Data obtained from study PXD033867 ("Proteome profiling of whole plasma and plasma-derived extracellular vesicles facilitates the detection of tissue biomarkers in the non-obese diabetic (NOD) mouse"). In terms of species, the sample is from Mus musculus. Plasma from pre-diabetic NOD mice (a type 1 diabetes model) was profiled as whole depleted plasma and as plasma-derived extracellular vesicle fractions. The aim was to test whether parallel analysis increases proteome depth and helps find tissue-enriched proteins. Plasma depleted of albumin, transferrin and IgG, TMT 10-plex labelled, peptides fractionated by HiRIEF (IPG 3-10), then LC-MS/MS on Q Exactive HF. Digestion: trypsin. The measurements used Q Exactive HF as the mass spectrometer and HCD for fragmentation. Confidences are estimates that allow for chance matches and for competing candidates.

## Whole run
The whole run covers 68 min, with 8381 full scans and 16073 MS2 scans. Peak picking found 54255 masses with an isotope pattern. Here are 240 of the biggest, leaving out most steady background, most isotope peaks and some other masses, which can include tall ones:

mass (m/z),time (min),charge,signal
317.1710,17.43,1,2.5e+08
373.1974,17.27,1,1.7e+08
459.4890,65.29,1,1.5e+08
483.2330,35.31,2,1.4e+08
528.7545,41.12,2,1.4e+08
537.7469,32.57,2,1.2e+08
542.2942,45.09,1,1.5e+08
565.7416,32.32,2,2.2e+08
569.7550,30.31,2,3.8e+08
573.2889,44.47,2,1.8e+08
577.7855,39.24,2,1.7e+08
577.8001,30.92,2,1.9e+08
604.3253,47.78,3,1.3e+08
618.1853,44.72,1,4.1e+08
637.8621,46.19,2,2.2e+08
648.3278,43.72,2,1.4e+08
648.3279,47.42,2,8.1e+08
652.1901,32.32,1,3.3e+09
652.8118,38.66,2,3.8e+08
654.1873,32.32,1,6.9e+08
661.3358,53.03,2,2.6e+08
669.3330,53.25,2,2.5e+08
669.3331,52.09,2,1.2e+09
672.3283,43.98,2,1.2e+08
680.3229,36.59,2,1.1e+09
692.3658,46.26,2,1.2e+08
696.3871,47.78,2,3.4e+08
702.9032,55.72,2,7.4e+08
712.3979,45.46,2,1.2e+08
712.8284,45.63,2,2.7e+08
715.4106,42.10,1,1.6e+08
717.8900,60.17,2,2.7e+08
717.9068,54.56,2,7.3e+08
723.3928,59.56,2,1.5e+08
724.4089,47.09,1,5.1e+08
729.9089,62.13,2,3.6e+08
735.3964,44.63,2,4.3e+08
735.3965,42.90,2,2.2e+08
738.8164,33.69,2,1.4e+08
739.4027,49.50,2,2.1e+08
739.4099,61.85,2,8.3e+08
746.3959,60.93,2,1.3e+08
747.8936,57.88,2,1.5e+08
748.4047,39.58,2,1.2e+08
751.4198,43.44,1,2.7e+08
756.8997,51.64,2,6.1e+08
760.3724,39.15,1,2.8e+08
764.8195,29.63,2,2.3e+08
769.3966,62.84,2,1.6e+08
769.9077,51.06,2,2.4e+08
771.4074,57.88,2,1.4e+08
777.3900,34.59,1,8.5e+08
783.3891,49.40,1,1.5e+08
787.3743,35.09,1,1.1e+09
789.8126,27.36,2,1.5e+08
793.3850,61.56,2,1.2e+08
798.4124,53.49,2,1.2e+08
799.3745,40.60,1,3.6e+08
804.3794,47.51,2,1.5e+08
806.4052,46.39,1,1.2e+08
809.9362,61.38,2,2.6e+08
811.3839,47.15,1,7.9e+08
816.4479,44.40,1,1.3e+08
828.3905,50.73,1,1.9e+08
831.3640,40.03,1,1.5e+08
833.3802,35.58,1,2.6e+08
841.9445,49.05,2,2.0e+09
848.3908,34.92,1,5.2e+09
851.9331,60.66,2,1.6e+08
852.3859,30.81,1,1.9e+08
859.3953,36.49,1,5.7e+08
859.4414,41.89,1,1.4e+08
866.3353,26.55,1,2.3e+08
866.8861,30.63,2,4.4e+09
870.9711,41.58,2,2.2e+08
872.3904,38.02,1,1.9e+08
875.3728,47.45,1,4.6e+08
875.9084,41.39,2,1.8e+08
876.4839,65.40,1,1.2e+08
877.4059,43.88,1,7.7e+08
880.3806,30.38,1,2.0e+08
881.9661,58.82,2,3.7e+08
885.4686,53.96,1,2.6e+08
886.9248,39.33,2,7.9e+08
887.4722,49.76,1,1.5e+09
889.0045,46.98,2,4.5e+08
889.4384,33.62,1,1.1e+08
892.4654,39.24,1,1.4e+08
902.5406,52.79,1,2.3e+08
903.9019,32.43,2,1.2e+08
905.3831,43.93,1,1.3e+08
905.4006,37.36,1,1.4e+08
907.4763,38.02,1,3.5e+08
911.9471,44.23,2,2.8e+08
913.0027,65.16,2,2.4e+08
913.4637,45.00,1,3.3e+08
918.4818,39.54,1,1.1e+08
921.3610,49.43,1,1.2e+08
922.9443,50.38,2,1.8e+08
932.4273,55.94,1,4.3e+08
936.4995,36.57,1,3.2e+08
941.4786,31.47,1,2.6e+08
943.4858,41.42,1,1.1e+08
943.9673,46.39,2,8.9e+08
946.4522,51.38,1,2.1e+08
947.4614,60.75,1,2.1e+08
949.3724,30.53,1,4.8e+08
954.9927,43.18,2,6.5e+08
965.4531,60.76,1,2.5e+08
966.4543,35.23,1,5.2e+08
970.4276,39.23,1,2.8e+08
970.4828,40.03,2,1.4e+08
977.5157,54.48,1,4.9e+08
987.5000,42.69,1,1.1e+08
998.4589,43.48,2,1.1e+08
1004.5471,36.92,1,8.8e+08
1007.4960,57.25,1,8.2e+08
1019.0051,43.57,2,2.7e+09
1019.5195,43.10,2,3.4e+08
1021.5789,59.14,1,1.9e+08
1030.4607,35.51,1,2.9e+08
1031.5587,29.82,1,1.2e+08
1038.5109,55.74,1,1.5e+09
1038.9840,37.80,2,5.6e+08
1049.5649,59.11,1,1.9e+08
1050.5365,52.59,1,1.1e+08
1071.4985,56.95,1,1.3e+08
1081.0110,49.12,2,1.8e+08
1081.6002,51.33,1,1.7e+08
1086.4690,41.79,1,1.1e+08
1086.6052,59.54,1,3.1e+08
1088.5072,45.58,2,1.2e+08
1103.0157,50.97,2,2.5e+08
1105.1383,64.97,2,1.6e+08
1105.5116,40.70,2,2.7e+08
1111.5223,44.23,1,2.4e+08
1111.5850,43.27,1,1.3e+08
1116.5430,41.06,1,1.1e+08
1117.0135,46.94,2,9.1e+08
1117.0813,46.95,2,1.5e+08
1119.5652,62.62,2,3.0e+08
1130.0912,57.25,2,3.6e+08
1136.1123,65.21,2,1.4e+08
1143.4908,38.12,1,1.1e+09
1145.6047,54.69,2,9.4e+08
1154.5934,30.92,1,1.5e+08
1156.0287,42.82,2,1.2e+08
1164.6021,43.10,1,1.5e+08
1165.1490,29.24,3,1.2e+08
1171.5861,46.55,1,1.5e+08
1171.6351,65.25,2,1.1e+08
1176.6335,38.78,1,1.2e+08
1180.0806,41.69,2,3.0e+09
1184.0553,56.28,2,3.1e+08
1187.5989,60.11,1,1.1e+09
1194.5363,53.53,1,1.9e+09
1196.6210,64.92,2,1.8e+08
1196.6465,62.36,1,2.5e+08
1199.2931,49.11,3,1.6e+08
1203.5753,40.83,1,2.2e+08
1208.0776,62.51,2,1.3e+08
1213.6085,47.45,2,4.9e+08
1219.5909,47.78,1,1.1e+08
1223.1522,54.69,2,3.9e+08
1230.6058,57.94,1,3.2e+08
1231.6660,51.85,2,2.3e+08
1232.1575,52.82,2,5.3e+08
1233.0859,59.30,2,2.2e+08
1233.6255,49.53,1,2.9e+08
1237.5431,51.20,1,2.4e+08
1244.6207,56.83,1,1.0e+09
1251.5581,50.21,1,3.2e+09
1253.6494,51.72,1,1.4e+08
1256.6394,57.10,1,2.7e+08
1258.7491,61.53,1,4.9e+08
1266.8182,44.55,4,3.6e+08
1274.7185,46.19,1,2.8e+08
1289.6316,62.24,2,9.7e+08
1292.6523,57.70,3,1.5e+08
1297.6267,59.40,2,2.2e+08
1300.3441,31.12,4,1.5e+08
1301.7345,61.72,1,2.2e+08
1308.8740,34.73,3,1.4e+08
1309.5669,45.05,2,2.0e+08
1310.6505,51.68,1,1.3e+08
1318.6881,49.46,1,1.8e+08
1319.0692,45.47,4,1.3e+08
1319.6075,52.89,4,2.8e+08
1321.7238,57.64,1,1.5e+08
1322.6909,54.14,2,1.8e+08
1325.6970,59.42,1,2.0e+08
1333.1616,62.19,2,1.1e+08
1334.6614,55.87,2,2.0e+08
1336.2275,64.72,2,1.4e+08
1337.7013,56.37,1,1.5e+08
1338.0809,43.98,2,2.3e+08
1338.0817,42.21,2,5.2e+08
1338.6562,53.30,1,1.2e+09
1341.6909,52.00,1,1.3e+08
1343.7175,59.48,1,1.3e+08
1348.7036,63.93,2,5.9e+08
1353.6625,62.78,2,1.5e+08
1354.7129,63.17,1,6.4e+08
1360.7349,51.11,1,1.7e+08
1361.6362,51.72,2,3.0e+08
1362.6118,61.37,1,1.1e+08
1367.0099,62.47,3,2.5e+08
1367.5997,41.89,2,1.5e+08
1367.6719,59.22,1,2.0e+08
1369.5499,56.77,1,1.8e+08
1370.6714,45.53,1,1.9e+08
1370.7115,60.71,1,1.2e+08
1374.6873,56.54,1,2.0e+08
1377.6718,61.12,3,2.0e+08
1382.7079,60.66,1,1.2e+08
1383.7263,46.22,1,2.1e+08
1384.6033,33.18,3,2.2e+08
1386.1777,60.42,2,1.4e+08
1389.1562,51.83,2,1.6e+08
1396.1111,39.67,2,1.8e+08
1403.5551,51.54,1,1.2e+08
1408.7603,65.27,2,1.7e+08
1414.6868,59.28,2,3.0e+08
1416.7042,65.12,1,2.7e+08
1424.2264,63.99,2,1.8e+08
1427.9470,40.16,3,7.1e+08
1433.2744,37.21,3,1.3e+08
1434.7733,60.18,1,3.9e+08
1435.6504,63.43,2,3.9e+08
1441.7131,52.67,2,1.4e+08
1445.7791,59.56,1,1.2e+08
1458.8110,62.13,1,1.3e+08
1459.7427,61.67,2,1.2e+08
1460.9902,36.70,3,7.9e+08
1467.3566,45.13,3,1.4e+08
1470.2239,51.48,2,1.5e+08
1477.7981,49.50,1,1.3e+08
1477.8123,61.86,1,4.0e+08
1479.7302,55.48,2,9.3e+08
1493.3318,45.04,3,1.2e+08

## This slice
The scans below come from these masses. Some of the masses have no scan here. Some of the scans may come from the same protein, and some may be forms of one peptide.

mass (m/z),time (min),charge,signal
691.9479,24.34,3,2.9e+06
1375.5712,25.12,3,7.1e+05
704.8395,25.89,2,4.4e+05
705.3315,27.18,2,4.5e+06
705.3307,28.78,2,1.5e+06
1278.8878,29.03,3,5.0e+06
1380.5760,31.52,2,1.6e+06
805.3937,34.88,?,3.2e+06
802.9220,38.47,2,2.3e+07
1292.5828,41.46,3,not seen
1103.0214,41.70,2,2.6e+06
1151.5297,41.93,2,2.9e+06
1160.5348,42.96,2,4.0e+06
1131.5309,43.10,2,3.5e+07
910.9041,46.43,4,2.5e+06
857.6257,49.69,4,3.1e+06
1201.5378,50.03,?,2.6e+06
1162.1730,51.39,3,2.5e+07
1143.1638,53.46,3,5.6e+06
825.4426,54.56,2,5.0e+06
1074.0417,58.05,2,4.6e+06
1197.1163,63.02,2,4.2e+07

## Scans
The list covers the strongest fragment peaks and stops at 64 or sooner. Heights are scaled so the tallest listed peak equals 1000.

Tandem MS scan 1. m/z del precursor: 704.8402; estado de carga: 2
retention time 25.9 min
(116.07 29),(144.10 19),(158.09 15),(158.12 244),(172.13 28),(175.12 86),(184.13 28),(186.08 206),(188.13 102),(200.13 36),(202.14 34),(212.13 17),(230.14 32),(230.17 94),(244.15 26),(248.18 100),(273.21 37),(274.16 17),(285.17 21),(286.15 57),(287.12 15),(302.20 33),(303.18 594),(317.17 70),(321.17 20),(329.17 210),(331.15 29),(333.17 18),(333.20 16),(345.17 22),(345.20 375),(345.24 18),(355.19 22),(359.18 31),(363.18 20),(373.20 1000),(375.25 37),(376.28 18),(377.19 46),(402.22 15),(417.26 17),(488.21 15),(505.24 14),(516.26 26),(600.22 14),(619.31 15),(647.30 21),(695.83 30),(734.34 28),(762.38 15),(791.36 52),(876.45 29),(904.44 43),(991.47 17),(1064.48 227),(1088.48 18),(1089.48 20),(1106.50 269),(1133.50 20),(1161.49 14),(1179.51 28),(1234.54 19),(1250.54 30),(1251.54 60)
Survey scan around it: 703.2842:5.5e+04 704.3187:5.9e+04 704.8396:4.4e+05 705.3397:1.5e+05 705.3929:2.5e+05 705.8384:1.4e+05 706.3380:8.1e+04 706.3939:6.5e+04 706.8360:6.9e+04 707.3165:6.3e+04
Proposed peptides:
1) (tmt)-N(deam)GNMSGISDQR, probability 0.99
Labelled peaks:
158.09 → y1-NH3
175.12 → y1
230.17 → intact tag
285.17 → y2-H2O
286.15 → y2-NH3
303.18 → y2
329.17 → y6-H2O^2
345.20 → b1
402.22 → b2
488.21 → y4-NH3
505.24 → y4
516.26 → b3
619.31 → a4
647.30 → b4
695.83 → precursor-H2O^2
734.34 → b5
762.38 → y7
791.36 → b6
876.45 → a7
904.44 → b7
991.47 → b8
1064.48 → y10
1088.48 → b9-H2O
1089.48 → b9-H2O+i
1106.50 → b9

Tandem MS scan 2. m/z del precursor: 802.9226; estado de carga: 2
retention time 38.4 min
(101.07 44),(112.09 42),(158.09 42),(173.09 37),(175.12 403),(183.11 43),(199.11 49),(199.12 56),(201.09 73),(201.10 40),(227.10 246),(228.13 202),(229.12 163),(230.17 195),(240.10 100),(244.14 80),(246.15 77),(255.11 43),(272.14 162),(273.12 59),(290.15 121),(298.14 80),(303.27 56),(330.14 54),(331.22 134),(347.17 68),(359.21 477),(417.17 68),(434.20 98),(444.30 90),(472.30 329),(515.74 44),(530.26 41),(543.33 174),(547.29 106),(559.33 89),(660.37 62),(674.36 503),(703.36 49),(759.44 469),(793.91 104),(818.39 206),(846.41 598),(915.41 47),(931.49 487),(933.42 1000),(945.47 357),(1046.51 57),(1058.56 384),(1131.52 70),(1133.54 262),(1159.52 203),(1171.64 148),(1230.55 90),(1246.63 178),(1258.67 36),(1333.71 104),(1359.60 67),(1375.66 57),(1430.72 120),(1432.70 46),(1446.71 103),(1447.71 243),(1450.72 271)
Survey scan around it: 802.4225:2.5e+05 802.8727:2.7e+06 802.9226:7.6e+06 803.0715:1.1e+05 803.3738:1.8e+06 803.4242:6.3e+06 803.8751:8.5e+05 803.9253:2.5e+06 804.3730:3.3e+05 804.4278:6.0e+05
Proposed peptides:
1) (tmt)-EISDGDVIISGN(deam)R, probability 0.99
Labelled peaks:
112.09 → immonium R-NH3
158.09 → y1-NH3
175.12 → y1
230.17 → intact tag
272.14 → y2-H2O
273.12 → y2-NH3
290.15 → y2
330.14 → y3-NH3
331.22 → a1
347.17 → y3
359.21 → b1
417.17 → y4-NH3
434.20 → y4
444.30 → a2
472.30 → b2
530.26 → y5-NH3
547.29 → y5
559.33 → b3
660.37 → y6
674.36 → b4
759.44 → y7
793.91 → precursor-H2O^2
846.41 → b6
931.49 → y9
945.47 → b7
1046.51 → y10
1058.56 → b8
1133.54 → y11
1171.64 → b9
1246.63 → y12
1258.67 → b10
1430.72 → b12

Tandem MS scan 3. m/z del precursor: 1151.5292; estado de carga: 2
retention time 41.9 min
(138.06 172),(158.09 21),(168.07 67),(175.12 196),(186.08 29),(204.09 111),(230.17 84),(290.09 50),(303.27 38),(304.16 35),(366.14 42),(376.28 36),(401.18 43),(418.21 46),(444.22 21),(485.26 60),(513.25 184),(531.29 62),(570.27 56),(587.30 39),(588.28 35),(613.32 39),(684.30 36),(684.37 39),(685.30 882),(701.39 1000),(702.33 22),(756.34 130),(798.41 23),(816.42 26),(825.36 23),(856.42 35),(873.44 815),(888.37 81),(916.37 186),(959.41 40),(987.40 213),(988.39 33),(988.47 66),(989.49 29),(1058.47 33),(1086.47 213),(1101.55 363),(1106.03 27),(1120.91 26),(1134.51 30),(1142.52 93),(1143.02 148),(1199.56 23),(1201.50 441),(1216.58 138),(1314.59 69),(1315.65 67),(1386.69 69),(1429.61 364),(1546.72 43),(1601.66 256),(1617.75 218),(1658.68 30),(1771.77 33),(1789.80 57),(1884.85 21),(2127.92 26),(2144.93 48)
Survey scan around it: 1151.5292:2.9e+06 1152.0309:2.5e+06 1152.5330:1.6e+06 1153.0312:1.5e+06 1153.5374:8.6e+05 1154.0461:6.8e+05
Proposed peptides:
1) (tmt)-N(-nh3)GEGDAC(cam)AVDIDGDGILNER, probability 0.70
Labelled peaks:
158.09 → y1-NH3
175.12 → y1
230.17 → intact tag
304.16 → y2
401.18 → y3-NH3
418.21 → y3
485.26 → a3
513.25 → b3
531.29 → y4
570.27 → b4
684.37 → y6-NH3
685.30 → b5
701.39 → y6
756.34 → b6
798.41 → y7-H2O
816.42 → y7
856.42 → y8-NH3
873.44 → y8
888.37 → a7
916.37 → b7
959.41 → a8
987.40 → b8
988.47 → y9
1058.47 → a9
1086.47 → b9
1101.55 → y10
1142.52 → precursor-H2O^2
1143.02 → precursor-NH3^2
1199.56 → y11-NH3
1201.50 → b10
1216.58 → y11
1314.59 → b11
1315.65 → y12
1386.69 → y13
1429.61 → b12
1546.72 → y14
1601.66 → b14
1617.75 → y15
1658.68 → b15
1771.77 → b16
1789.80 → y17
1884.85 → b17
2127.92 → b19

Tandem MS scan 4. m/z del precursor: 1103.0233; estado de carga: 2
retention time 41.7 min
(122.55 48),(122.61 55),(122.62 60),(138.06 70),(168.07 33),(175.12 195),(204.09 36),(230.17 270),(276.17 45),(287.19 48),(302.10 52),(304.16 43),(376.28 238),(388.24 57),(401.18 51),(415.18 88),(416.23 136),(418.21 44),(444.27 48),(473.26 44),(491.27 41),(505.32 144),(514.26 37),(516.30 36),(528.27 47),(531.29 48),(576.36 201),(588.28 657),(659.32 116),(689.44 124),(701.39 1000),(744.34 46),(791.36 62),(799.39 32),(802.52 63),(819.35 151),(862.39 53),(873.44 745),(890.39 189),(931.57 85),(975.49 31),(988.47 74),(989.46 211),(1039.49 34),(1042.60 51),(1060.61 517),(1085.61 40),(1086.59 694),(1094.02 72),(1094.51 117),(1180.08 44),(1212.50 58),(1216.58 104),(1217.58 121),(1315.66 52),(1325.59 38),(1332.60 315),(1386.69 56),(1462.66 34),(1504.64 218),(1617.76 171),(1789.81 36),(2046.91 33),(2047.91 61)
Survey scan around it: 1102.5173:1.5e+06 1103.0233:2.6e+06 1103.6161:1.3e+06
Proposed peptides:
1) (tmt)-GEGDAC(cam)AVDIDGDGILNER, probability 0.99
Labelled peaks:
175.12 → y1
230.17 → intact tag
287.19 → b1
302.10 → int. EGD
304.16 → y2
388.24 → a2
401.18 → y3-NH3
416.23 → b2
418.21 → y3
473.26 → b3
514.26 → y4-NH3
531.29 → y4
588.28 → b4
659.32 → b5
701.39 → y6
791.36 → a6
819.35 → b6
862.39 → a7
873.44 → y8
890.39 → b7
988.47 → y9
989.46 → b8
1094.02 → precursor-H2O^2
1094.51 → precursor-NH3^2
1216.58 → y11
1217.58 → b10
1315.66 → y12
1332.60 → b11
1386.69 → y13
1504.64 → b13
1617.76 → y15
1789.81 → y17

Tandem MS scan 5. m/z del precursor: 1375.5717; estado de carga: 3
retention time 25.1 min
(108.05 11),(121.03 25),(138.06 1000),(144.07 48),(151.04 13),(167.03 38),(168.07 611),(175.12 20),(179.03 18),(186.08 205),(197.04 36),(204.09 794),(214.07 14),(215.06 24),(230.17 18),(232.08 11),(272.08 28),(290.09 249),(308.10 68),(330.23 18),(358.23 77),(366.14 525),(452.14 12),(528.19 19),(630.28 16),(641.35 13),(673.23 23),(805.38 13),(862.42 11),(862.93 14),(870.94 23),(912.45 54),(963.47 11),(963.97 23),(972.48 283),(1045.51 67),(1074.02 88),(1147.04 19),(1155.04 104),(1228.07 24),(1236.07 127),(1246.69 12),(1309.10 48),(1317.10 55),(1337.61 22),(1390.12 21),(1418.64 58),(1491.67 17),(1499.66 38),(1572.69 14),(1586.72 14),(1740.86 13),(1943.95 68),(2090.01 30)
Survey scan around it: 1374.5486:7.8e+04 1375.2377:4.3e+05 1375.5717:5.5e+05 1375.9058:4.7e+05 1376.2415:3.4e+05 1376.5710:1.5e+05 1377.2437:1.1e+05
Proposed peptides:
1) (tmt)-QPGEN(HexNAc4Hex5Fuc1NeuGc2)GSIVTC(cam)GHR as its M+1 isotope, probability 0.90
Labelled peaks:
138.06 → oxonium HexNAc fragment
144.07 → oxonium HexNAc fragment
168.07 → oxonium HexNAc-2H2O
175.12 → y1
186.08 → oxonium HexNAc-H2O
204.09 → oxonium HexNAc
230.17 → intact tag
290.09 → oxonium NeuGc-H2O
308.10 → oxonium NeuGc
330.23 → a1
358.23 → b1
366.14 → oxonium HexHexNAc
528.19 → oxonium Hex2HexNAc
630.28 → y5
641.35 → b4
870.94 → Y0^2
972.48 → Y1^2
1045.51 → Y1+Fuc^2
1074.02 → Y2^2
1147.04 → Y2+Fuc^2
1155.04 → Y3^2
1236.07 → Y4^2
1317.10 → Y5^2
1740.86 → Y0
1943.95 → Y1
2090.01 → Y1+Fuc

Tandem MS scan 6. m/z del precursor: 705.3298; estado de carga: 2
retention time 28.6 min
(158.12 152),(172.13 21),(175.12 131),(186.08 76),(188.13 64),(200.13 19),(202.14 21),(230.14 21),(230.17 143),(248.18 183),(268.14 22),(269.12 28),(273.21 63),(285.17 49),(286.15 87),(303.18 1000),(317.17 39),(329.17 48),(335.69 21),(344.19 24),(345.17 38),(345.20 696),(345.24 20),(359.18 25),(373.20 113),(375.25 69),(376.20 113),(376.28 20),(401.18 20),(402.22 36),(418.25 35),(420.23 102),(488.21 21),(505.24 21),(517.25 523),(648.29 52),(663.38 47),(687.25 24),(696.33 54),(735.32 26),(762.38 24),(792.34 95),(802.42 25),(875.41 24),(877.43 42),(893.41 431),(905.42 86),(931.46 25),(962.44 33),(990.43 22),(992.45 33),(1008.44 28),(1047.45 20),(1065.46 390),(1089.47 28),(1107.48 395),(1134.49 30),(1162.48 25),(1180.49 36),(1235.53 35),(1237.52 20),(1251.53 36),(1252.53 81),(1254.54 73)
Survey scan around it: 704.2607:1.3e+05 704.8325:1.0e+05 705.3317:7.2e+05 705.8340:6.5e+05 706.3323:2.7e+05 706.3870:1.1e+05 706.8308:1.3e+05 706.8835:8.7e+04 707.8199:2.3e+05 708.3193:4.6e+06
Compared with scan 1, the neutral mass is about 0.98 Da heavier. The peaks in common include that scan's b1, b2, y1, y2, y4 and y7. Moved by the same mass: scan 1's b3 to 517.25, b4 to 648.29, b5 to 735.32, b6 to 792.34, b7 to 905.42.
Proposed peptides:
1) (tmt)-N(deam)GN(deam)MSGISDQR, probability 0.99
Labelled peaks:
175.12 → y1
230.17 → intact tag
285.17 → y2-H2O
286.15 → y2-NH3
303.18 → y2
329.17 → y6-H2O^2
345.20 → b1
401.18 → y3-NH3
402.22 → b2
488.21 → y4-NH3
505.24 → y4
517.25 → b3
648.29 → b4
696.33 → precursor-H2O^2
735.32 → b5
762.38 → y7
792.34 → b6
875.41 → y8-H2O
877.43 → a7
893.41 → y8
905.42 → b7
990.43 → y9-H2O
992.45 → b8
1008.44 → y9
1047.45 → y10-H2O
1065.46 → y10
1089.47 → b9-H2O
1107.48 → b9
1235.53 → b10

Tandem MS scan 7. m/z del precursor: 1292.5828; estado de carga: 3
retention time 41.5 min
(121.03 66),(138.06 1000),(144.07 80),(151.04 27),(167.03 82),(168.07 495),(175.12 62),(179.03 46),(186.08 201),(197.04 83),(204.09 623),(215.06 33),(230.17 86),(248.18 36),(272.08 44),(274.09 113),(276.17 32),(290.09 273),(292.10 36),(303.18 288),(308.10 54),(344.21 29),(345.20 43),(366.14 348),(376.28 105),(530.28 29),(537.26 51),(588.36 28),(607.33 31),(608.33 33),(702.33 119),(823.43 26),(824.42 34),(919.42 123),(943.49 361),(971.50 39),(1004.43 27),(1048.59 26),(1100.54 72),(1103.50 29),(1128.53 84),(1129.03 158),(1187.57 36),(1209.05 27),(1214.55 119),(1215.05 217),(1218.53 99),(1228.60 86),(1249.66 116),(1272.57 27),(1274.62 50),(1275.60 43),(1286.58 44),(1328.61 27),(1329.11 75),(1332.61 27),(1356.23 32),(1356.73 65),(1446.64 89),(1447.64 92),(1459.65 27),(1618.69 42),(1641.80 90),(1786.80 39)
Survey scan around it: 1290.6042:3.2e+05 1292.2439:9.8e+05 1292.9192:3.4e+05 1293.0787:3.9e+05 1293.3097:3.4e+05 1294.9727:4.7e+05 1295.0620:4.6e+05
Proposed peptides:
1) (tmt)-NGEGDAC(cam)AVDIDGDGILNERDNC(cam)QYVYNVDQR as its M+2 isotope, probability 0.60
2) (tmt)-NGEGDAC(cam)AVDIDGDGILNERDNC(cam)QYVYN(deam)VDQR as its M+1 isotope, probability 0.10
3) (tmt)-NGEGDAC(cam)AVDIDGDGILNERDN(deam)C(cam)QYVYNVDQR as its M+1 isotope, probability 0.10
4) (tmt)-NGEGDAC(cam)AVDIDGDGILN(deam)ERDNC(cam)QYVYNVDQR as its M+1 isotope, probability 0.05
Deamidation and a 13C precursor both add about 1 Da.
Labelled peaks for the first candidate:
175.12 → y1
230.17 → intact tag
303.18 → y2
344.21 → b1
530.28 → b3
702.33 → b5
1004.43 → b8
1103.50 → b9
1128.53 → y18^2
1129.03 → y18^2+i
1214.55 → y20^2
1215.05 → y20^2+i
1218.53 → b10
1328.61 → y22^2
1329.11 → y22^2+i
1446.64 → b12
1447.64 → b12+i
1618.69 → b14

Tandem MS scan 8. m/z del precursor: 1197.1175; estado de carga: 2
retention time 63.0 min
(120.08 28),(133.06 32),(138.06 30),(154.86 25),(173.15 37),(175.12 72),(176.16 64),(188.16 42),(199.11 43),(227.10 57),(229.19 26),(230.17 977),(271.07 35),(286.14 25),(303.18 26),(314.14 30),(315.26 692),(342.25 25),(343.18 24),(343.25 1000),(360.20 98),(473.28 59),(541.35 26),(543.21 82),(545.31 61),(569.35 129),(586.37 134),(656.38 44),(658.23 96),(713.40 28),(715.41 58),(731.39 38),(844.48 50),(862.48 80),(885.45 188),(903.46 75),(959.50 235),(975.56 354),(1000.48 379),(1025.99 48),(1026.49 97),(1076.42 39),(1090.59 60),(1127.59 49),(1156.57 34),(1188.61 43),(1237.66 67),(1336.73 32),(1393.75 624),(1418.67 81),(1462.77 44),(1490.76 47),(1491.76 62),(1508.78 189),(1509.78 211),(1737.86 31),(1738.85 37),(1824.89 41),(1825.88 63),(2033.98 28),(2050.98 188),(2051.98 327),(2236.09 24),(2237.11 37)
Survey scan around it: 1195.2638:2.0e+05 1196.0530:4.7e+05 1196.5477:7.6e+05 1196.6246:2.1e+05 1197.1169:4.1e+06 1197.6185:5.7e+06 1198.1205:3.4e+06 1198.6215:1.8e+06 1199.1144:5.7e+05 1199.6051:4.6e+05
Proposed peptides:
1) (tmt)-IPESGGDN(deam)GVFDIFELIGGAR, probability 0.99
Labelled peaks:
120.08 → immonium F
175.12 → y1
199.11 → int. PE-CO
227.10 → int. PE
230.17 → intact tag
303.18 → y3
314.14 → int. PES
315.26 → a1
343.18 → y4-NH3
343.25 → b1
360.20 → y4
473.28 → y5
541.35 → a3
543.21 → int. PESGGD
569.35 → b3
586.37 → y6
656.38 → b4
713.40 → b5
715.41 → y7
844.48 → y8-H2O
862.48 → y8
885.45 → b7
975.56 → y9
1000.48 → b8
1025.99 → y20^2
1026.49 → y20^2+i
1090.59 → y10
1156.57 → b10
1237.66 → y11
1336.73 → y12
1393.75 → y13
1418.67 → b12
1490.76 → y14-H2O
1491.76 → y14-NH3
1508.78 → y14
1509.78 → y14+i
1737.86 → y17
1738.85 → y17+i
1824.89 → y18
1825.88 → y18+i
2050.98 → y20
2051.98 → y20+i

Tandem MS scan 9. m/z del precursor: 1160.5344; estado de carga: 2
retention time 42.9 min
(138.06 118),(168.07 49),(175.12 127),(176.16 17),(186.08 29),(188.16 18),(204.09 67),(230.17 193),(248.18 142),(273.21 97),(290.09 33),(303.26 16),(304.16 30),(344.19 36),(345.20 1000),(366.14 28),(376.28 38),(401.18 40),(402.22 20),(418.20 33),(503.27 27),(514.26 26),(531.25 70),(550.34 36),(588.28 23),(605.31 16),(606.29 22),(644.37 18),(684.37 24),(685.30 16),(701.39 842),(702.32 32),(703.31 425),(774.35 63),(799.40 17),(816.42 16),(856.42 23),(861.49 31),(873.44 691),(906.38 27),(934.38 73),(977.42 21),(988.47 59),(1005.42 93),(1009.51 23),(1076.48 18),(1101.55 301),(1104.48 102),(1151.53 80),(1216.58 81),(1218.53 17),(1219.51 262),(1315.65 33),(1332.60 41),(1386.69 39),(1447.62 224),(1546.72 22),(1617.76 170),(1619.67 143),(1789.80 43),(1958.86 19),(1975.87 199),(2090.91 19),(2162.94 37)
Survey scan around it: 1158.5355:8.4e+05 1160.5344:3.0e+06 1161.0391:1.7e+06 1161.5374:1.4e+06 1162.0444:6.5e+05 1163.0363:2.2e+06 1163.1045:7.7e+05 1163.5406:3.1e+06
Against scan 4, the neutral mass is about 115.02 Da heavier. The peaks in common include scan 4's y3, y6, y8, y9, y11, y12, y13 and y15. Shifted by that mass: scan 4's b1 to 402.22 (b2 here), b3 to 588.28 (b4 here), b4 to 703.31 (b5 here), b5 to 774.35 (b6 here), b6 to 934.38 (b7 here).
Proposed peptides:
1) (tmt)-N(deam)GEGDAC(cam)AVDIDGDGILNER, probability 0.99
Labelled peaks:
175.12 → y1
230.17 → intact tag
304.16 → y2
345.20 → b1
401.18 → y3-NH3
402.22 → b2
418.20 → y3
503.27 → a3
514.26 → y4-NH3
588.28 → b4
644.37 → y5
684.37 → y6-NH3
685.30 → b5-H2O
701.39 → y6
703.31 → b5
774.35 → b6
799.40 → y7-NH3
816.42 → y7
856.42 → y8-NH3
873.44 → y8
906.38 → a7
934.38 → b7
977.42 → a8
988.47 → y9
1005.42 → b8
1076.48 → a9
1101.55 → y10
1104.48 → b9
1151.53 → precursor-H2O^2
1216.58 → y11
1219.51 → b10
1315.65 → y12
1332.60 → b11
1386.69 → y13
1447.62 → b12
1546.72 → y14
1617.76 → y15
1619.67 → b14
1975.87 → y19

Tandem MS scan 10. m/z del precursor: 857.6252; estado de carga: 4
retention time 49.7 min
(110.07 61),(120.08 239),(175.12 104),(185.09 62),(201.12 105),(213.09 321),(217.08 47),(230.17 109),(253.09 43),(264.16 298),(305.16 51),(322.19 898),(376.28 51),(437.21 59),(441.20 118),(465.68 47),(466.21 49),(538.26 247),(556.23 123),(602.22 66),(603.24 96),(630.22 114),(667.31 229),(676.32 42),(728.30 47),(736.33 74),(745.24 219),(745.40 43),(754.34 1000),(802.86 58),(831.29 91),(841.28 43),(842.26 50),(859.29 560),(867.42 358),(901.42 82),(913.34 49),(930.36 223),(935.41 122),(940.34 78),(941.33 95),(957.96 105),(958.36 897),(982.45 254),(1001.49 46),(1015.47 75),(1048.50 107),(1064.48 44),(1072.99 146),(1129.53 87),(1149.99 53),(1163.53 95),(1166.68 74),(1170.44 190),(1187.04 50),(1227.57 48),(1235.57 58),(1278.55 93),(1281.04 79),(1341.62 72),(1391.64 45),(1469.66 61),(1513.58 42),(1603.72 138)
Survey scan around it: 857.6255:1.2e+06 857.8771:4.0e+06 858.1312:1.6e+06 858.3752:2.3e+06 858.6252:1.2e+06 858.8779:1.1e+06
Proposed peptides:
1) (tmt)-DDFDHDNVPDIDDICPENFDISETDFR, probability 0.90
Labelled peaks:
110.07 → immonium H
120.08 → immonium F
175.12 → y1
185.09 → int. PD-CO
201.12 → int. IS
213.09 → int. PD
217.08 → int. SE
230.17 → intact tag
253.09 → int. DH
305.16 → y2-NH3
322.19 → y2
437.21 → y3
441.20 → int. PDID
538.26 → y4
556.23 → int. PDIDD
603.24 → int. PENFD
667.31 → y5
736.33 → y6-H2O
754.34 → y6
867.42 → y7
982.45 → y8
1129.53 → y9
1149.99 → b18^2
1281.04 → b20^2
1469.66 → y12

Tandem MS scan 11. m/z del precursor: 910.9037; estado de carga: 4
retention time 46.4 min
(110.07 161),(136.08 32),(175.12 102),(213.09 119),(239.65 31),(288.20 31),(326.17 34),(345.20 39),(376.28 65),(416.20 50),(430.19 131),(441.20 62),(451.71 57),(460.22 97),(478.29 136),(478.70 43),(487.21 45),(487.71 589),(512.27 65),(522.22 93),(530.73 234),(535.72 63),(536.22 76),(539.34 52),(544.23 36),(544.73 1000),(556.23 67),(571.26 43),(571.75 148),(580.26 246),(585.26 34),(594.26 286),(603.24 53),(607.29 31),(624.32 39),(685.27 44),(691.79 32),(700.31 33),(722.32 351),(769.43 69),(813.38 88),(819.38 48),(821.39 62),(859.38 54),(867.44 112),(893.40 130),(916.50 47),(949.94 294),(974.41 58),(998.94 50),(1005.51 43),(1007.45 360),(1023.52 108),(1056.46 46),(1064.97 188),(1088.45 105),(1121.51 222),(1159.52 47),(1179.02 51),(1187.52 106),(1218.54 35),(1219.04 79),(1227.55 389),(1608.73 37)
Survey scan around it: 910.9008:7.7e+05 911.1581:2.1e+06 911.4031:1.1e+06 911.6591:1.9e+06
Proposed peptides:
1) (tmt)-DDFDHDNVPDIDDIC(cam)PENFDISETDFRR, probability 0.99
Labelled peaks:
110.07 → immonium H
175.12 → y1
213.09 → int. PD
239.65 → y3^2
326.17 → int. PDI
345.20 → b1
430.19 → b5^2
441.20 → int. PDID
460.22 → b2
478.29 → y3
478.70 → b6-H2O^2
487.71 → b6^2
512.27 → y8^2
535.72 → b7-H2O^2
536.22 → b7-NH3^2
544.73 → b7^2
556.23 → int. PDIDD
585.26 → b8-H2O^2
594.26 → b8^2
603.24 → int. PENFD
607.29 → b3
691.79 → b10-NH3^2
700.31 → b10^2
722.32 → b4
813.38 → y13^2
859.38 → b5
893.40 → y14^2
949.94 → y15^2
974.41 → b6
998.94 → y16-NH3^2
1005.51 → y8-H2O
1007.45 → y16^2
1023.52 → y8
1056.46 → y17-NH3^2
1064.97 → y17^2
1088.45 → b7
1121.51 → y18^2
1159.52 → a8
1179.02 → y19^2
1187.52 → b8
1218.54 → y20-H2O^2
1219.04 → y20-NH3^2
1227.55 → y20^2
1608.73 → y13-NH3

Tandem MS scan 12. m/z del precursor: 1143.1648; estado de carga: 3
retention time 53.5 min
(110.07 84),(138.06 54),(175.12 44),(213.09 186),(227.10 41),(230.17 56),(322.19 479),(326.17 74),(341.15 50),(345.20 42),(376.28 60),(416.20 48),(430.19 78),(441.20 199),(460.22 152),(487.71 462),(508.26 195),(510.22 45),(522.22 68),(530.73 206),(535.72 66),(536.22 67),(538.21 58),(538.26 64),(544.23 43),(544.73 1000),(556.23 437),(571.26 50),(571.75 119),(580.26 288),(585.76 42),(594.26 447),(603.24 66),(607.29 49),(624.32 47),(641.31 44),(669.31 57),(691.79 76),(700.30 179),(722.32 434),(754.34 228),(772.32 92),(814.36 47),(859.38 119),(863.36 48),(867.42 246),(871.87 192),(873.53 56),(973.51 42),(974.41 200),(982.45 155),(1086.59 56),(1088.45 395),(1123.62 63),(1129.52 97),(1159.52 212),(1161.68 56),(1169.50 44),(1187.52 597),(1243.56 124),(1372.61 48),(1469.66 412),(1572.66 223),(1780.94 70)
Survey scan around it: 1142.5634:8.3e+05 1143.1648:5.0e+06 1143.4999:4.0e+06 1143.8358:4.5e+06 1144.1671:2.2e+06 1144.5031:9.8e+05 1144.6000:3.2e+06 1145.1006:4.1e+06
Same neutral mass as scan 10, in a different charge state, but 4 min later. Shared peaks include that scan's y1, y2, y4, y6, y7, y8, y9 and y12.
Proposed peptides:
1) (tmt)-DDFDHDNVPDIDDICPENFDISETDFR, probability 0.99
Labelled peaks:
110.07 → immonium H
175.12 → y1
213.09 → int. PD
227.10 → int. PE
230.17 → intact tag
322.19 → y2
326.17 → int. PDI
341.15 → int. PEN
345.20 → b1
430.19 → b5^2
441.20 → int. PDID
460.22 → b2
487.71 → b6^2
535.72 → b7-H2O^2
536.22 → b7-NH3^2
538.26 → y4
544.73 → b7^2
556.23 → int. PDIDD
585.76 → b8-NH3^2
594.26 → b8^2
603.24 → int. PENFD
607.29 → b3
669.31 → int. PDIDDI
691.79 → b10-NH3^2
700.30 → b10^2
722.32 → b4
754.34 → y6
814.36 → b12^2
859.38 → b5
863.36 → b13-NH3^2
867.42 → y7
871.87 → b13^2
974.41 → b6
982.45 → y8
1088.45 → b7
1129.52 → y9
1159.52 → a8
1169.50 → b8-H2O
1187.52 → b8
1243.56 → y10
1372.61 → y11
1469.66 → y12
1572.66 → y13

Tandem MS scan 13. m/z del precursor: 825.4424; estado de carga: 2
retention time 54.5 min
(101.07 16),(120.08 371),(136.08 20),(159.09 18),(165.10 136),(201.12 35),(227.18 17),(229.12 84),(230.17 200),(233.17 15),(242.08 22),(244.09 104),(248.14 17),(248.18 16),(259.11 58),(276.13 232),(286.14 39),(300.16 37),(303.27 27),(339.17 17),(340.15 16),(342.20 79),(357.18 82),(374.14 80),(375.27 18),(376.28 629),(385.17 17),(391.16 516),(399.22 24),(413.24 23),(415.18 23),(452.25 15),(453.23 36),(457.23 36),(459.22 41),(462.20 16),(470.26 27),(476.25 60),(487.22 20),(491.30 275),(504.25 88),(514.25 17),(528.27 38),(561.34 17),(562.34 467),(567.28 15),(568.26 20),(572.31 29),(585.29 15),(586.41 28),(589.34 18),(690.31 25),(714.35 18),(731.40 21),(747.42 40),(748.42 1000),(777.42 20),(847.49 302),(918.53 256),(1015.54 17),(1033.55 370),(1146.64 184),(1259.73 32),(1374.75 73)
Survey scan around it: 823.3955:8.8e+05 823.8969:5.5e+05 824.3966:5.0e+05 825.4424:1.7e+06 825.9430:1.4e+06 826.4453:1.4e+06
Proposed peptides:
1) FQDLLDAVWADK(tmt), probability 0.99
Labelled peaks:
101.07 → immonium Q
120.08 → immonium F
159.09 → immonium W
201.12 → int. DL-CO
227.18 → int. LL
229.12 → int. DL
230.17 → intact tag
244.09 → int. QD
248.14 → a2
259.11 → b2-NH3
276.13 → b2
286.14 → int. DAV
300.16 → int. LDA
342.20 → int. DLL
357.18 → int. QDL
374.14 → b3-NH3
376.28 → y1
391.16 → b3
399.22 → int. LDAV
413.24 → int. LLDA
457.23 → int. DLLD
470.26 → int. QDLL
476.25 → a4
487.22 → b4-NH3
491.30 → y2
504.25 → b4
562.34 → y3
714.35 → b6-H2O
731.40 → y4-NH3
748.42 → y4
847.49 → y5
918.53 → y6
1015.54 → y7-H2O
1033.55 → y7
1146.64 → y8
1259.73 → y9
1374.75 → y10

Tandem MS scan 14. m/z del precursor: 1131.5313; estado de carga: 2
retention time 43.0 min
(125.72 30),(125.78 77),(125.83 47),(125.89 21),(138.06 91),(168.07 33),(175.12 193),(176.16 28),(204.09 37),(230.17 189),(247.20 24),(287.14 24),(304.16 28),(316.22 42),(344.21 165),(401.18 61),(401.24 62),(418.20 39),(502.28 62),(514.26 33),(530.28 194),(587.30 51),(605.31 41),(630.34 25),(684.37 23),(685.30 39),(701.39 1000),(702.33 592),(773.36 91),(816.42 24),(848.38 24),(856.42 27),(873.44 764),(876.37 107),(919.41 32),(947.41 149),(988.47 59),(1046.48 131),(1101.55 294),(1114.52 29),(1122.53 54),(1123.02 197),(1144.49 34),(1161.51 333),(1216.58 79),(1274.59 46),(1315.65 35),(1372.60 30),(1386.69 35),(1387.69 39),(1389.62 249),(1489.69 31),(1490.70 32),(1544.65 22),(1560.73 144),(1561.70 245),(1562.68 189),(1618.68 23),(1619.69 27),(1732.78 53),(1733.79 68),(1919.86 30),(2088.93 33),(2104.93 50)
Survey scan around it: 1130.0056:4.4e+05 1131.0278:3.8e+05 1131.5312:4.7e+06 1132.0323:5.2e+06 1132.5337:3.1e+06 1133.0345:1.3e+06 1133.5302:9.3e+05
Relative to scan 4, the neutral mass is about 57.02 Da heavier. Recurring here: that scan's y2, y3, y6, y8, y9, y11, y12 and y13. Moved by the same mass: scan 4's b1 to 344.21, b3 to 530.28, b6 to 876.37 (b7 here), b7 to 947.41 (b8 here), b8 to 1046.48 (b9 here).
Proposed peptides:
1) (tmt)-NGEGDACAVDIDGDGILNER, probability 0.99
Labelled peaks:
175.12 → y1
230.17 → intact tag
287.14 → y2-NH3
304.16 → y2
316.22 → a1
344.21 → b1
401.18 → y3-NH3
401.24 → b2
418.20 → y3
502.28 → a3
514.26 → y4-NH3
530.28 → b3
587.30 → b4
684.37 → y6-NH3
685.30 → b5-NH3
701.39 → y6
702.33 → b5
773.36 → b6
816.42 → y7
848.38 → a7
856.42 → y8-NH3
873.44 → y8
876.37 → b7
919.41 → a8
947.41 → b8
988.47 → y9
1046.48 → b9
1101.55 → y10
1122.53 → precursor-H2O^2
1123.02 → precursor-NH3^2
1144.49 → b10-NH3
1161.51 → b10
1216.58 → y11
1274.59 → b11
1315.65 → y12
1372.60 → b12-NH3
1386.69 → y13
1387.69 → y13+i
1389.62 → b12
1489.69 → y14
1490.70 → y14+i
1544.65 → b14-NH3
1560.73 → y15
1618.68 → b15
1619.69 → b15+i
1732.78 → y17
1733.79 → y17+i

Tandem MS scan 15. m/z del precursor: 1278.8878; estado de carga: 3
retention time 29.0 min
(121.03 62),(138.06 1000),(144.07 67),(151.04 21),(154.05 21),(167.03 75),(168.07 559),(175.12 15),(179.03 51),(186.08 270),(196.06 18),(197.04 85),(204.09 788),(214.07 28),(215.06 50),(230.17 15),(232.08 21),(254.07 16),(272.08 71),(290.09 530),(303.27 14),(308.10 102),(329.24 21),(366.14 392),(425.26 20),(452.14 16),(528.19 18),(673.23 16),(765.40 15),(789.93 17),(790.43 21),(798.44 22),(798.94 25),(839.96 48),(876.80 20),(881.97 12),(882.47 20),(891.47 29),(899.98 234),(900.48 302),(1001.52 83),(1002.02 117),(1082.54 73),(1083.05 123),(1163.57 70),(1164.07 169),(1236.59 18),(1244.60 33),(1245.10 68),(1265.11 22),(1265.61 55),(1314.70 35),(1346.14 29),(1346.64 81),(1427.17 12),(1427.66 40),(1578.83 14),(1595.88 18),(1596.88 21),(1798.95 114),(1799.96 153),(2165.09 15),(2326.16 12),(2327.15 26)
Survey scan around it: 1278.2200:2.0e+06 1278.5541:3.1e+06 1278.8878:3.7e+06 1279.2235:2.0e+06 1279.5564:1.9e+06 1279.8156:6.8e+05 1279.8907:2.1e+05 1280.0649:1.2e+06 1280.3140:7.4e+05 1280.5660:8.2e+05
Proposed peptides:
1) (tmt)-VVN(HexNAc4Hex5NeuGc2)STTGPGEHLR as its M+2 isotope, probability 0.90
Labelled peaks:
138.06 → oxonium HexNAc fragment
144.07 → oxonium HexNAc fragment
168.07 → oxonium HexNAc-2H2O
175.12 → y1
186.08 → oxonium HexNAc-H2O
204.09 → oxonium HexNAc
230.17 → intact tag
290.09 → oxonium NeuGc-H2O
308.10 → oxonium NeuGc
329.24 → b1
366.14 → oxonium HexHexNAc
425.26 → y3
528.19 → oxonium Hex2HexNAc
765.40 → y7
798.44 → Y0^2
798.94 → Y0^2+i
899.98 → Y1^2
900.48 → Y1^2+i
1001.52 → Y2^2
1002.02 → Y2^2+i
1082.54 → Y3^2
1083.05 → Y3^2+i
1163.57 → Y4^2
1164.07 → Y4^2+i
1244.60 → Y5^2
1245.10 → Y5^2+i
1595.88 → Y0
1596.88 → Y0+i
1798.95 → Y1
1799.96 → Y1+i
2326.16 → Y4
2327.15 → Y4+i

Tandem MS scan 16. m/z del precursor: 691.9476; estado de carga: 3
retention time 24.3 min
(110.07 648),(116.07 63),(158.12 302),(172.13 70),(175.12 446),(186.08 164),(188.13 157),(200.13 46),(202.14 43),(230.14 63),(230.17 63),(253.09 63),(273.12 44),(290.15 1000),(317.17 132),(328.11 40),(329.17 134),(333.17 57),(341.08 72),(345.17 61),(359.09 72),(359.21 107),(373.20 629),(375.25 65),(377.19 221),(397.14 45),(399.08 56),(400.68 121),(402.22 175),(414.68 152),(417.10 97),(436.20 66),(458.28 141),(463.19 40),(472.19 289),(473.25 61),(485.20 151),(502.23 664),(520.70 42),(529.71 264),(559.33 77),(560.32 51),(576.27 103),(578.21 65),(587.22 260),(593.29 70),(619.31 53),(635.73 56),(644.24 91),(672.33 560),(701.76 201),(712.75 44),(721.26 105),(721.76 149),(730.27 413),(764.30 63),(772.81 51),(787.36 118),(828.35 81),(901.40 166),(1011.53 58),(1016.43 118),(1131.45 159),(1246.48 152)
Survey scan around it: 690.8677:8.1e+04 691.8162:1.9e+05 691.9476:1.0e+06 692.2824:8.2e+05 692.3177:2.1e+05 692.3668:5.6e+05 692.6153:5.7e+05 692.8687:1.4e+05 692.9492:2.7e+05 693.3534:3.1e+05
Proposed peptides:
1) (tmt)-GDACDHDDDNDGIPDDR, probability 0.99
Labelled peaks:
110.07 → immonium H
175.12 → y1
230.17 → intact tag
253.09 → int. DH
273.12 → y2-NH3
290.15 → y2
328.11 → int. PDD
402.22 → b2
414.68 → b6^2
463.19 → b7-H2O^2
472.19 → b7^2
473.25 → b3
485.20 → y4-NH3
502.23 → y4
520.70 → b8-H2O^2
529.71 → b8^2
576.27 → b4
578.21 → b9-H2O^2
587.22 → b9^2
635.73 → b10-NH3^2
644.24 → b10^2
672.33 → y6
701.76 → b11^2
721.26 → b12-H2O^2
721.76 → b12-NH3^2
730.27 → b12^2
787.36 → y7
828.35 → b6
901.40 → y8
1016.43 → y9
1131.45 → y10
1246.48 → y11

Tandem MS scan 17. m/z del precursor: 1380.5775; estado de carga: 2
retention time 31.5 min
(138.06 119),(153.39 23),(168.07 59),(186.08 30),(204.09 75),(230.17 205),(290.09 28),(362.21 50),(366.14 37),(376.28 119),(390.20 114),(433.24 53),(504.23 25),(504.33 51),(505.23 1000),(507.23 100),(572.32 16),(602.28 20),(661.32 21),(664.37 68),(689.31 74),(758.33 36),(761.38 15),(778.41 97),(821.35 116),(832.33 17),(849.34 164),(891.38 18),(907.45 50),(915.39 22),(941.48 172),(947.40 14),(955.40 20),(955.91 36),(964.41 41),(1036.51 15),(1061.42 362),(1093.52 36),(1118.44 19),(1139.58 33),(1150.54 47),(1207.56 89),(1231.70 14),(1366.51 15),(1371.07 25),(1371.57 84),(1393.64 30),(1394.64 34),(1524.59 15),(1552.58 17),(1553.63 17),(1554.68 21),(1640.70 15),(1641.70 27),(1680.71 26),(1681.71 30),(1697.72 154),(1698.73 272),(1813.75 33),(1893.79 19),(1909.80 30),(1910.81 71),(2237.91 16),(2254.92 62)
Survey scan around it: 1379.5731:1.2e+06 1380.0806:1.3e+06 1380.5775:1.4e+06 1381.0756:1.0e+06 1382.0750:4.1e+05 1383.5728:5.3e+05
Proposed peptides:
1) (tmt)-C(cam)DPSC(cam)PN(deam)GSC(cam)WGGGEENC(cam)QK(tmt) as its M+2 isotope, probability 0.90
Labelled peaks:
230.17 → intact tag
362.21 → a1
376.28 → y1
390.20 → b1
504.33 → y2
505.23 → b2
602.28 → b3
661.32 → a4
664.37 → y3
689.31 → b4
761.38 → y4-NH3
778.41 → y4
821.35 → a5
849.34 → b5
907.45 → y5
955.40 → y15^2
955.91 → y15^2+i
1061.42 → b7
1093.52 → y7
1118.44 → b8
1150.54 → y8
1207.56 → y9
1371.07 → precursor-NH3^2
1371.57 → precursor-NH3^2+i
1393.64 → y10
1394.64 → y10+i
1640.70 → y12
1641.70 → y12+i
1680.71 → y13-NH3
1681.71 → y13-NH3+i
1697.72 → y13
1698.73 → y13+i
1909.80 → y15
1910.81 → y15+i

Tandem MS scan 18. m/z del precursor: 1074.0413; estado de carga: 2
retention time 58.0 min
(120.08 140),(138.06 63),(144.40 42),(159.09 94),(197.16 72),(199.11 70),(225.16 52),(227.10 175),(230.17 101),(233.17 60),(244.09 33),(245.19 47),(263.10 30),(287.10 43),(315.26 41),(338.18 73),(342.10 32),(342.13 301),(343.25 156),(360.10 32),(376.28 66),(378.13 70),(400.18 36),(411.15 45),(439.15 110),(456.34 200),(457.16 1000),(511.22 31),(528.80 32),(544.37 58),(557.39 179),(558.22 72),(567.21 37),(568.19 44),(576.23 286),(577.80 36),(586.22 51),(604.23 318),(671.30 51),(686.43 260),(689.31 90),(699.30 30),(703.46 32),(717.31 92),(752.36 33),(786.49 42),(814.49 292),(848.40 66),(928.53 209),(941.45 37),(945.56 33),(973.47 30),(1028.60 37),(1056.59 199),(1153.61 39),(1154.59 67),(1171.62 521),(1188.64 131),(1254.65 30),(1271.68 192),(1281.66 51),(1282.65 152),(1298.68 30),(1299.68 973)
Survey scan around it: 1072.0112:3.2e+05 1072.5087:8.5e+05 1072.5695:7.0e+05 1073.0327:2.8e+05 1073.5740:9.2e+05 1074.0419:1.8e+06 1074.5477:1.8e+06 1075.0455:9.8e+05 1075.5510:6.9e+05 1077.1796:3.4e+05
Proposed peptides:
1) (tmt)-ILTEQNQDQPEDDFII, probability 0.99
Labelled peaks:
120.08 → immonium F
199.11 → int. PE-CO
227.10 → int. PE
230.17 → intact tag
244.09 → int. QD
245.19 → y2
263.10 → int. DF
315.26 → a1
342.10 → int. EDD-H2O
342.13 → int. PED
343.25 → b1
360.10 → int. EDD
378.13 → int. DDF
456.34 → b2
457.16 → int. PEDD
557.39 → b3
604.23 → int. PEDDF
686.43 → b4
717.31 → int. PEDDFI
786.49 → a5
814.49 → b5
848.40 → y7
928.53 → b6
1028.60 → a7
1056.59 → b7
1153.61 → b8-H2O
1154.59 → b8-NH3
1171.62 → b8
1271.68 → a9
1281.66 → b9-H2O
1282.65 → b9-NH3
1299.68 → b9

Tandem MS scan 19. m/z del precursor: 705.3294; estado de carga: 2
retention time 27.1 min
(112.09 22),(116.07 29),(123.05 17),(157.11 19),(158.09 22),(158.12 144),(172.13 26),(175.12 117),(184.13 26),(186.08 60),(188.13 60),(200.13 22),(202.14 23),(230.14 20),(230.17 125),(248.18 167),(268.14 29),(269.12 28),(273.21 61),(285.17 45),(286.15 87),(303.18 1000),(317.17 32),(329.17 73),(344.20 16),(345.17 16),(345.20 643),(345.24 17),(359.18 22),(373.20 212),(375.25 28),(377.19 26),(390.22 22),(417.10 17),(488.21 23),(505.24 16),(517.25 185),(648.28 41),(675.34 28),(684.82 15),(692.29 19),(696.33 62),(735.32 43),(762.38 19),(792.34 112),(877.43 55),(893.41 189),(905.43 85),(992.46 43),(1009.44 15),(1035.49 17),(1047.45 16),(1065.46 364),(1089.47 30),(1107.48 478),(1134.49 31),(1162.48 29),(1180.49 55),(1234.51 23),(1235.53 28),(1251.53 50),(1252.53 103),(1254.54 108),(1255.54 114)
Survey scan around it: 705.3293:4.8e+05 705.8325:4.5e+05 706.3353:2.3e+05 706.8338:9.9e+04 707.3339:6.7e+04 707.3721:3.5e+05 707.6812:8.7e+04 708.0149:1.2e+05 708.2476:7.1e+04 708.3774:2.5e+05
Same precursor as scan 6, but 2 min earlier. Recurring here: scan 6's b8, b9, y1, y2, y4, y7, y8 and y10.
Proposed peptides:
1) (tmt)-N(deam)GN(deam)MSGISDQR, probability 0.99
Labelled peaks:
112.09 → immonium R-NH3
157.11 → y1-H2O
158.09 → y1-NH3
175.12 → y1
230.17 → intact tag
285.17 → y2-H2O
286.15 → y2-NH3
303.18 → y2
329.17 → y6-H2O^2
345.20 → b1
488.21 → y4-NH3
505.24 → y4
517.25 → b3
648.28 → b4
675.34 → y6
696.33 → precursor-H2O^2
735.32 → b5
762.38 → y7
792.34 → b6
877.43 → a7
893.41 → y8
905.43 → b7
992.46 → b8
1047.45 → y10-H2O
1065.46 → y10
1089.47 → b9-H2O
1107.48 → b9

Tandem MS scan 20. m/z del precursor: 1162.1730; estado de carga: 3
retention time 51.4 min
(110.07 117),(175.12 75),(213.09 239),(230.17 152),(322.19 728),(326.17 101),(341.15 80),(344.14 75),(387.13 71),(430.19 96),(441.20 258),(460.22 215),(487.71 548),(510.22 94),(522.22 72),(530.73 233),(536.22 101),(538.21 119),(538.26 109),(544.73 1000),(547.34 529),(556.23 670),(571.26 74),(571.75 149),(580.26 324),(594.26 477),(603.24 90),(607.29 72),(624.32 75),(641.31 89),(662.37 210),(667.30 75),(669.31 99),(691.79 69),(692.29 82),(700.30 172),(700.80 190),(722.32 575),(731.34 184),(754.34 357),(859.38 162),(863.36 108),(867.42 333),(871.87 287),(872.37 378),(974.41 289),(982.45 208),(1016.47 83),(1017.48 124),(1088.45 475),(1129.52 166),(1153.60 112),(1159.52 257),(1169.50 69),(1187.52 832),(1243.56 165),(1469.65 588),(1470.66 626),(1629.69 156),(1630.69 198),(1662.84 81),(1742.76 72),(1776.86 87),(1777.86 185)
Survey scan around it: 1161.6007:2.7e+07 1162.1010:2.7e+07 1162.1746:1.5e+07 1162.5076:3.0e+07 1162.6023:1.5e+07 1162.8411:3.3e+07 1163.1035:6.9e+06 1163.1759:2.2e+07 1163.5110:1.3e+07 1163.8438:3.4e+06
Compared with scan 12, this peptide measures about 57.02 Da heavier. Recurring here: that scan's y2, y4, y6, y7, y8, y9, y10 and y12. Moved by the same mass: scan 12's y13 to 1629.69.
Proposed peptides:
1) (tmt)-DDFDHDNVPDIDDIC(cam)PENFDISETDFR, probability 0.99
Labelled peaks:
110.07 → immonium H
175.12 → y1
213.09 → int. PD
230.17 → intact tag
322.19 → y2
326.17 → int. PDI
341.15 → int. PEN
344.14 → int. DID
387.13 → int. C(cam)PE
430.19 → b5^2
441.20 → int. PDID
460.22 → b2
487.71 → b6^2
536.22 → b7-NH3^2
538.26 → y4
544.73 → b7^2
556.23 → int. PDIDD
594.26 → b8^2
603.24 → int. PENFD
607.29 → b3
667.30 → y5
669.31 → int. PDIDDI
691.79 → b10-NH3^2
692.29 → b10-NH3^2+i
700.30 → b10^2
700.80 → b10^2+i
722.32 → b4
754.34 → y6
859.38 → b5
863.36 → b13-NH3^2
867.42 → y7
871.87 → b13^2
872.37 → b13^2+i
974.41 → b6
982.45 → y8
1088.45 → b7
1129.52 → y9
1159.52 → a8
1169.50 → b8-H2O
1187.52 → b8
1243.56 → y10
1469.65 → y12
1470.66 → y12+i
1629.69 → y13
1630.69 → y13+i
1742.76 → precursor^2

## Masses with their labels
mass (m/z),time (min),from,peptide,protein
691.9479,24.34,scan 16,(tmt)-GDACDHDDDNDGIPDDR,Thbs1
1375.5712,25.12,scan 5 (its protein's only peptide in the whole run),(tmt)-QPGEN(HexNAc4Hex5Fuc1NeuGc2)GSIVTC(cam)GHR as its M+1 isotope,Itga4 (rests on one peptide)
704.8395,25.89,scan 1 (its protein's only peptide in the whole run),(tmt)-N(deam)GNMSGISDQR,Serpind1 (rests on one peptide)
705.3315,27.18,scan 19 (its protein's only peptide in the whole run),(tmt)-N(deam)GN(deam)MSGISDQR,Serpind1 (rests on one peptide)
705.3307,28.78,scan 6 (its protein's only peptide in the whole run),(tmt)-N(deam)GN(deam)MSGISDQR,Serpind1 (rests on one peptide)
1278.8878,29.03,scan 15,(tmt)-VVN(HexNAc4Hex5NeuGc2)STTGPGEHLR as its M+2 isotope,Thbs1
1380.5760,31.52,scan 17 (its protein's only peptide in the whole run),(tmt)-C(cam)DPSC(cam)PN(deam)GSC(cam)WGGGEENC(cam)QK(tmt) as its M+2 isotope,Egfr (rests on one peptide)
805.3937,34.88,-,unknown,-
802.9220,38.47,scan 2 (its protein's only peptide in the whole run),(tmt)-EISDGDVIISGN(deam)R,Egfr (rests on one peptide)
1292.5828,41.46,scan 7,(tmt)-NGEGDAC(cam)AVDIDGDGILNERDNC(cam)QYVYNVDQR as its M+2 isotope (uncertain),Thbs1
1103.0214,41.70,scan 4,(tmt)-GEGDAC(cam)AVDIDGDGILNER,Thbs1
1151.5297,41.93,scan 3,(tmt)-N(-nh3)GEGDAC(cam)AVDIDGDGILNER (uncertain),"Thbs1, if the peptide is right"
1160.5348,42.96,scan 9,(tmt)-N(deam)GEGDAC(cam)AVDIDGDGILNER,Thbs1
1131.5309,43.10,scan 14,(tmt)-NGEGDACAVDIDGDGILNER,Thbs1
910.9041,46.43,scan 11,(tmt)-DDFDHDNVPDIDDIC(cam)PENFDISETDFRR,Thbs1
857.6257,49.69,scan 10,(tmt)-DDFDHDNVPDIDDICPENFDISETDFR,Thbs1
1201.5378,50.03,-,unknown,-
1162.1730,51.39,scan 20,(tmt)-DDFDHDNVPDIDDIC(cam)PENFDISETDFR,Thbs1
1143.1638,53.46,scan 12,(tmt)-DDFDHDNVPDIDDICPENFDISETDFR,Thbs1
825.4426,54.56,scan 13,FQDLLDAVWADK(tmt),Thbs1
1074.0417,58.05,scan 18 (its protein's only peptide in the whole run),(tmt)-ILTEQNQDQPEDDFII,Srgn (rests on one peptide)
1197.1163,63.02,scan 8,(tmt)-IPESGGDN(deam)GVFDIFELIGGAR,Thbs1

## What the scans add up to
- Scans 2 and 17: 2 peptides of Epidermal growth factor receptor (Egfr, Q01279). These scans cover residues 190-209 and 455-467 of its 1210 residues.
- Scans 4, 7, 8, 9, 10, 11, 12, 13, 14, 15, 16 and 20: 9 peptides of Thrombospondin-1 (Thbs1, P35441). These scans cover residues 21-41, 75-86, 791-822, 891-907, 932-959 and 1065-1077 of its 1170 residues. Scan 3 may belong here too.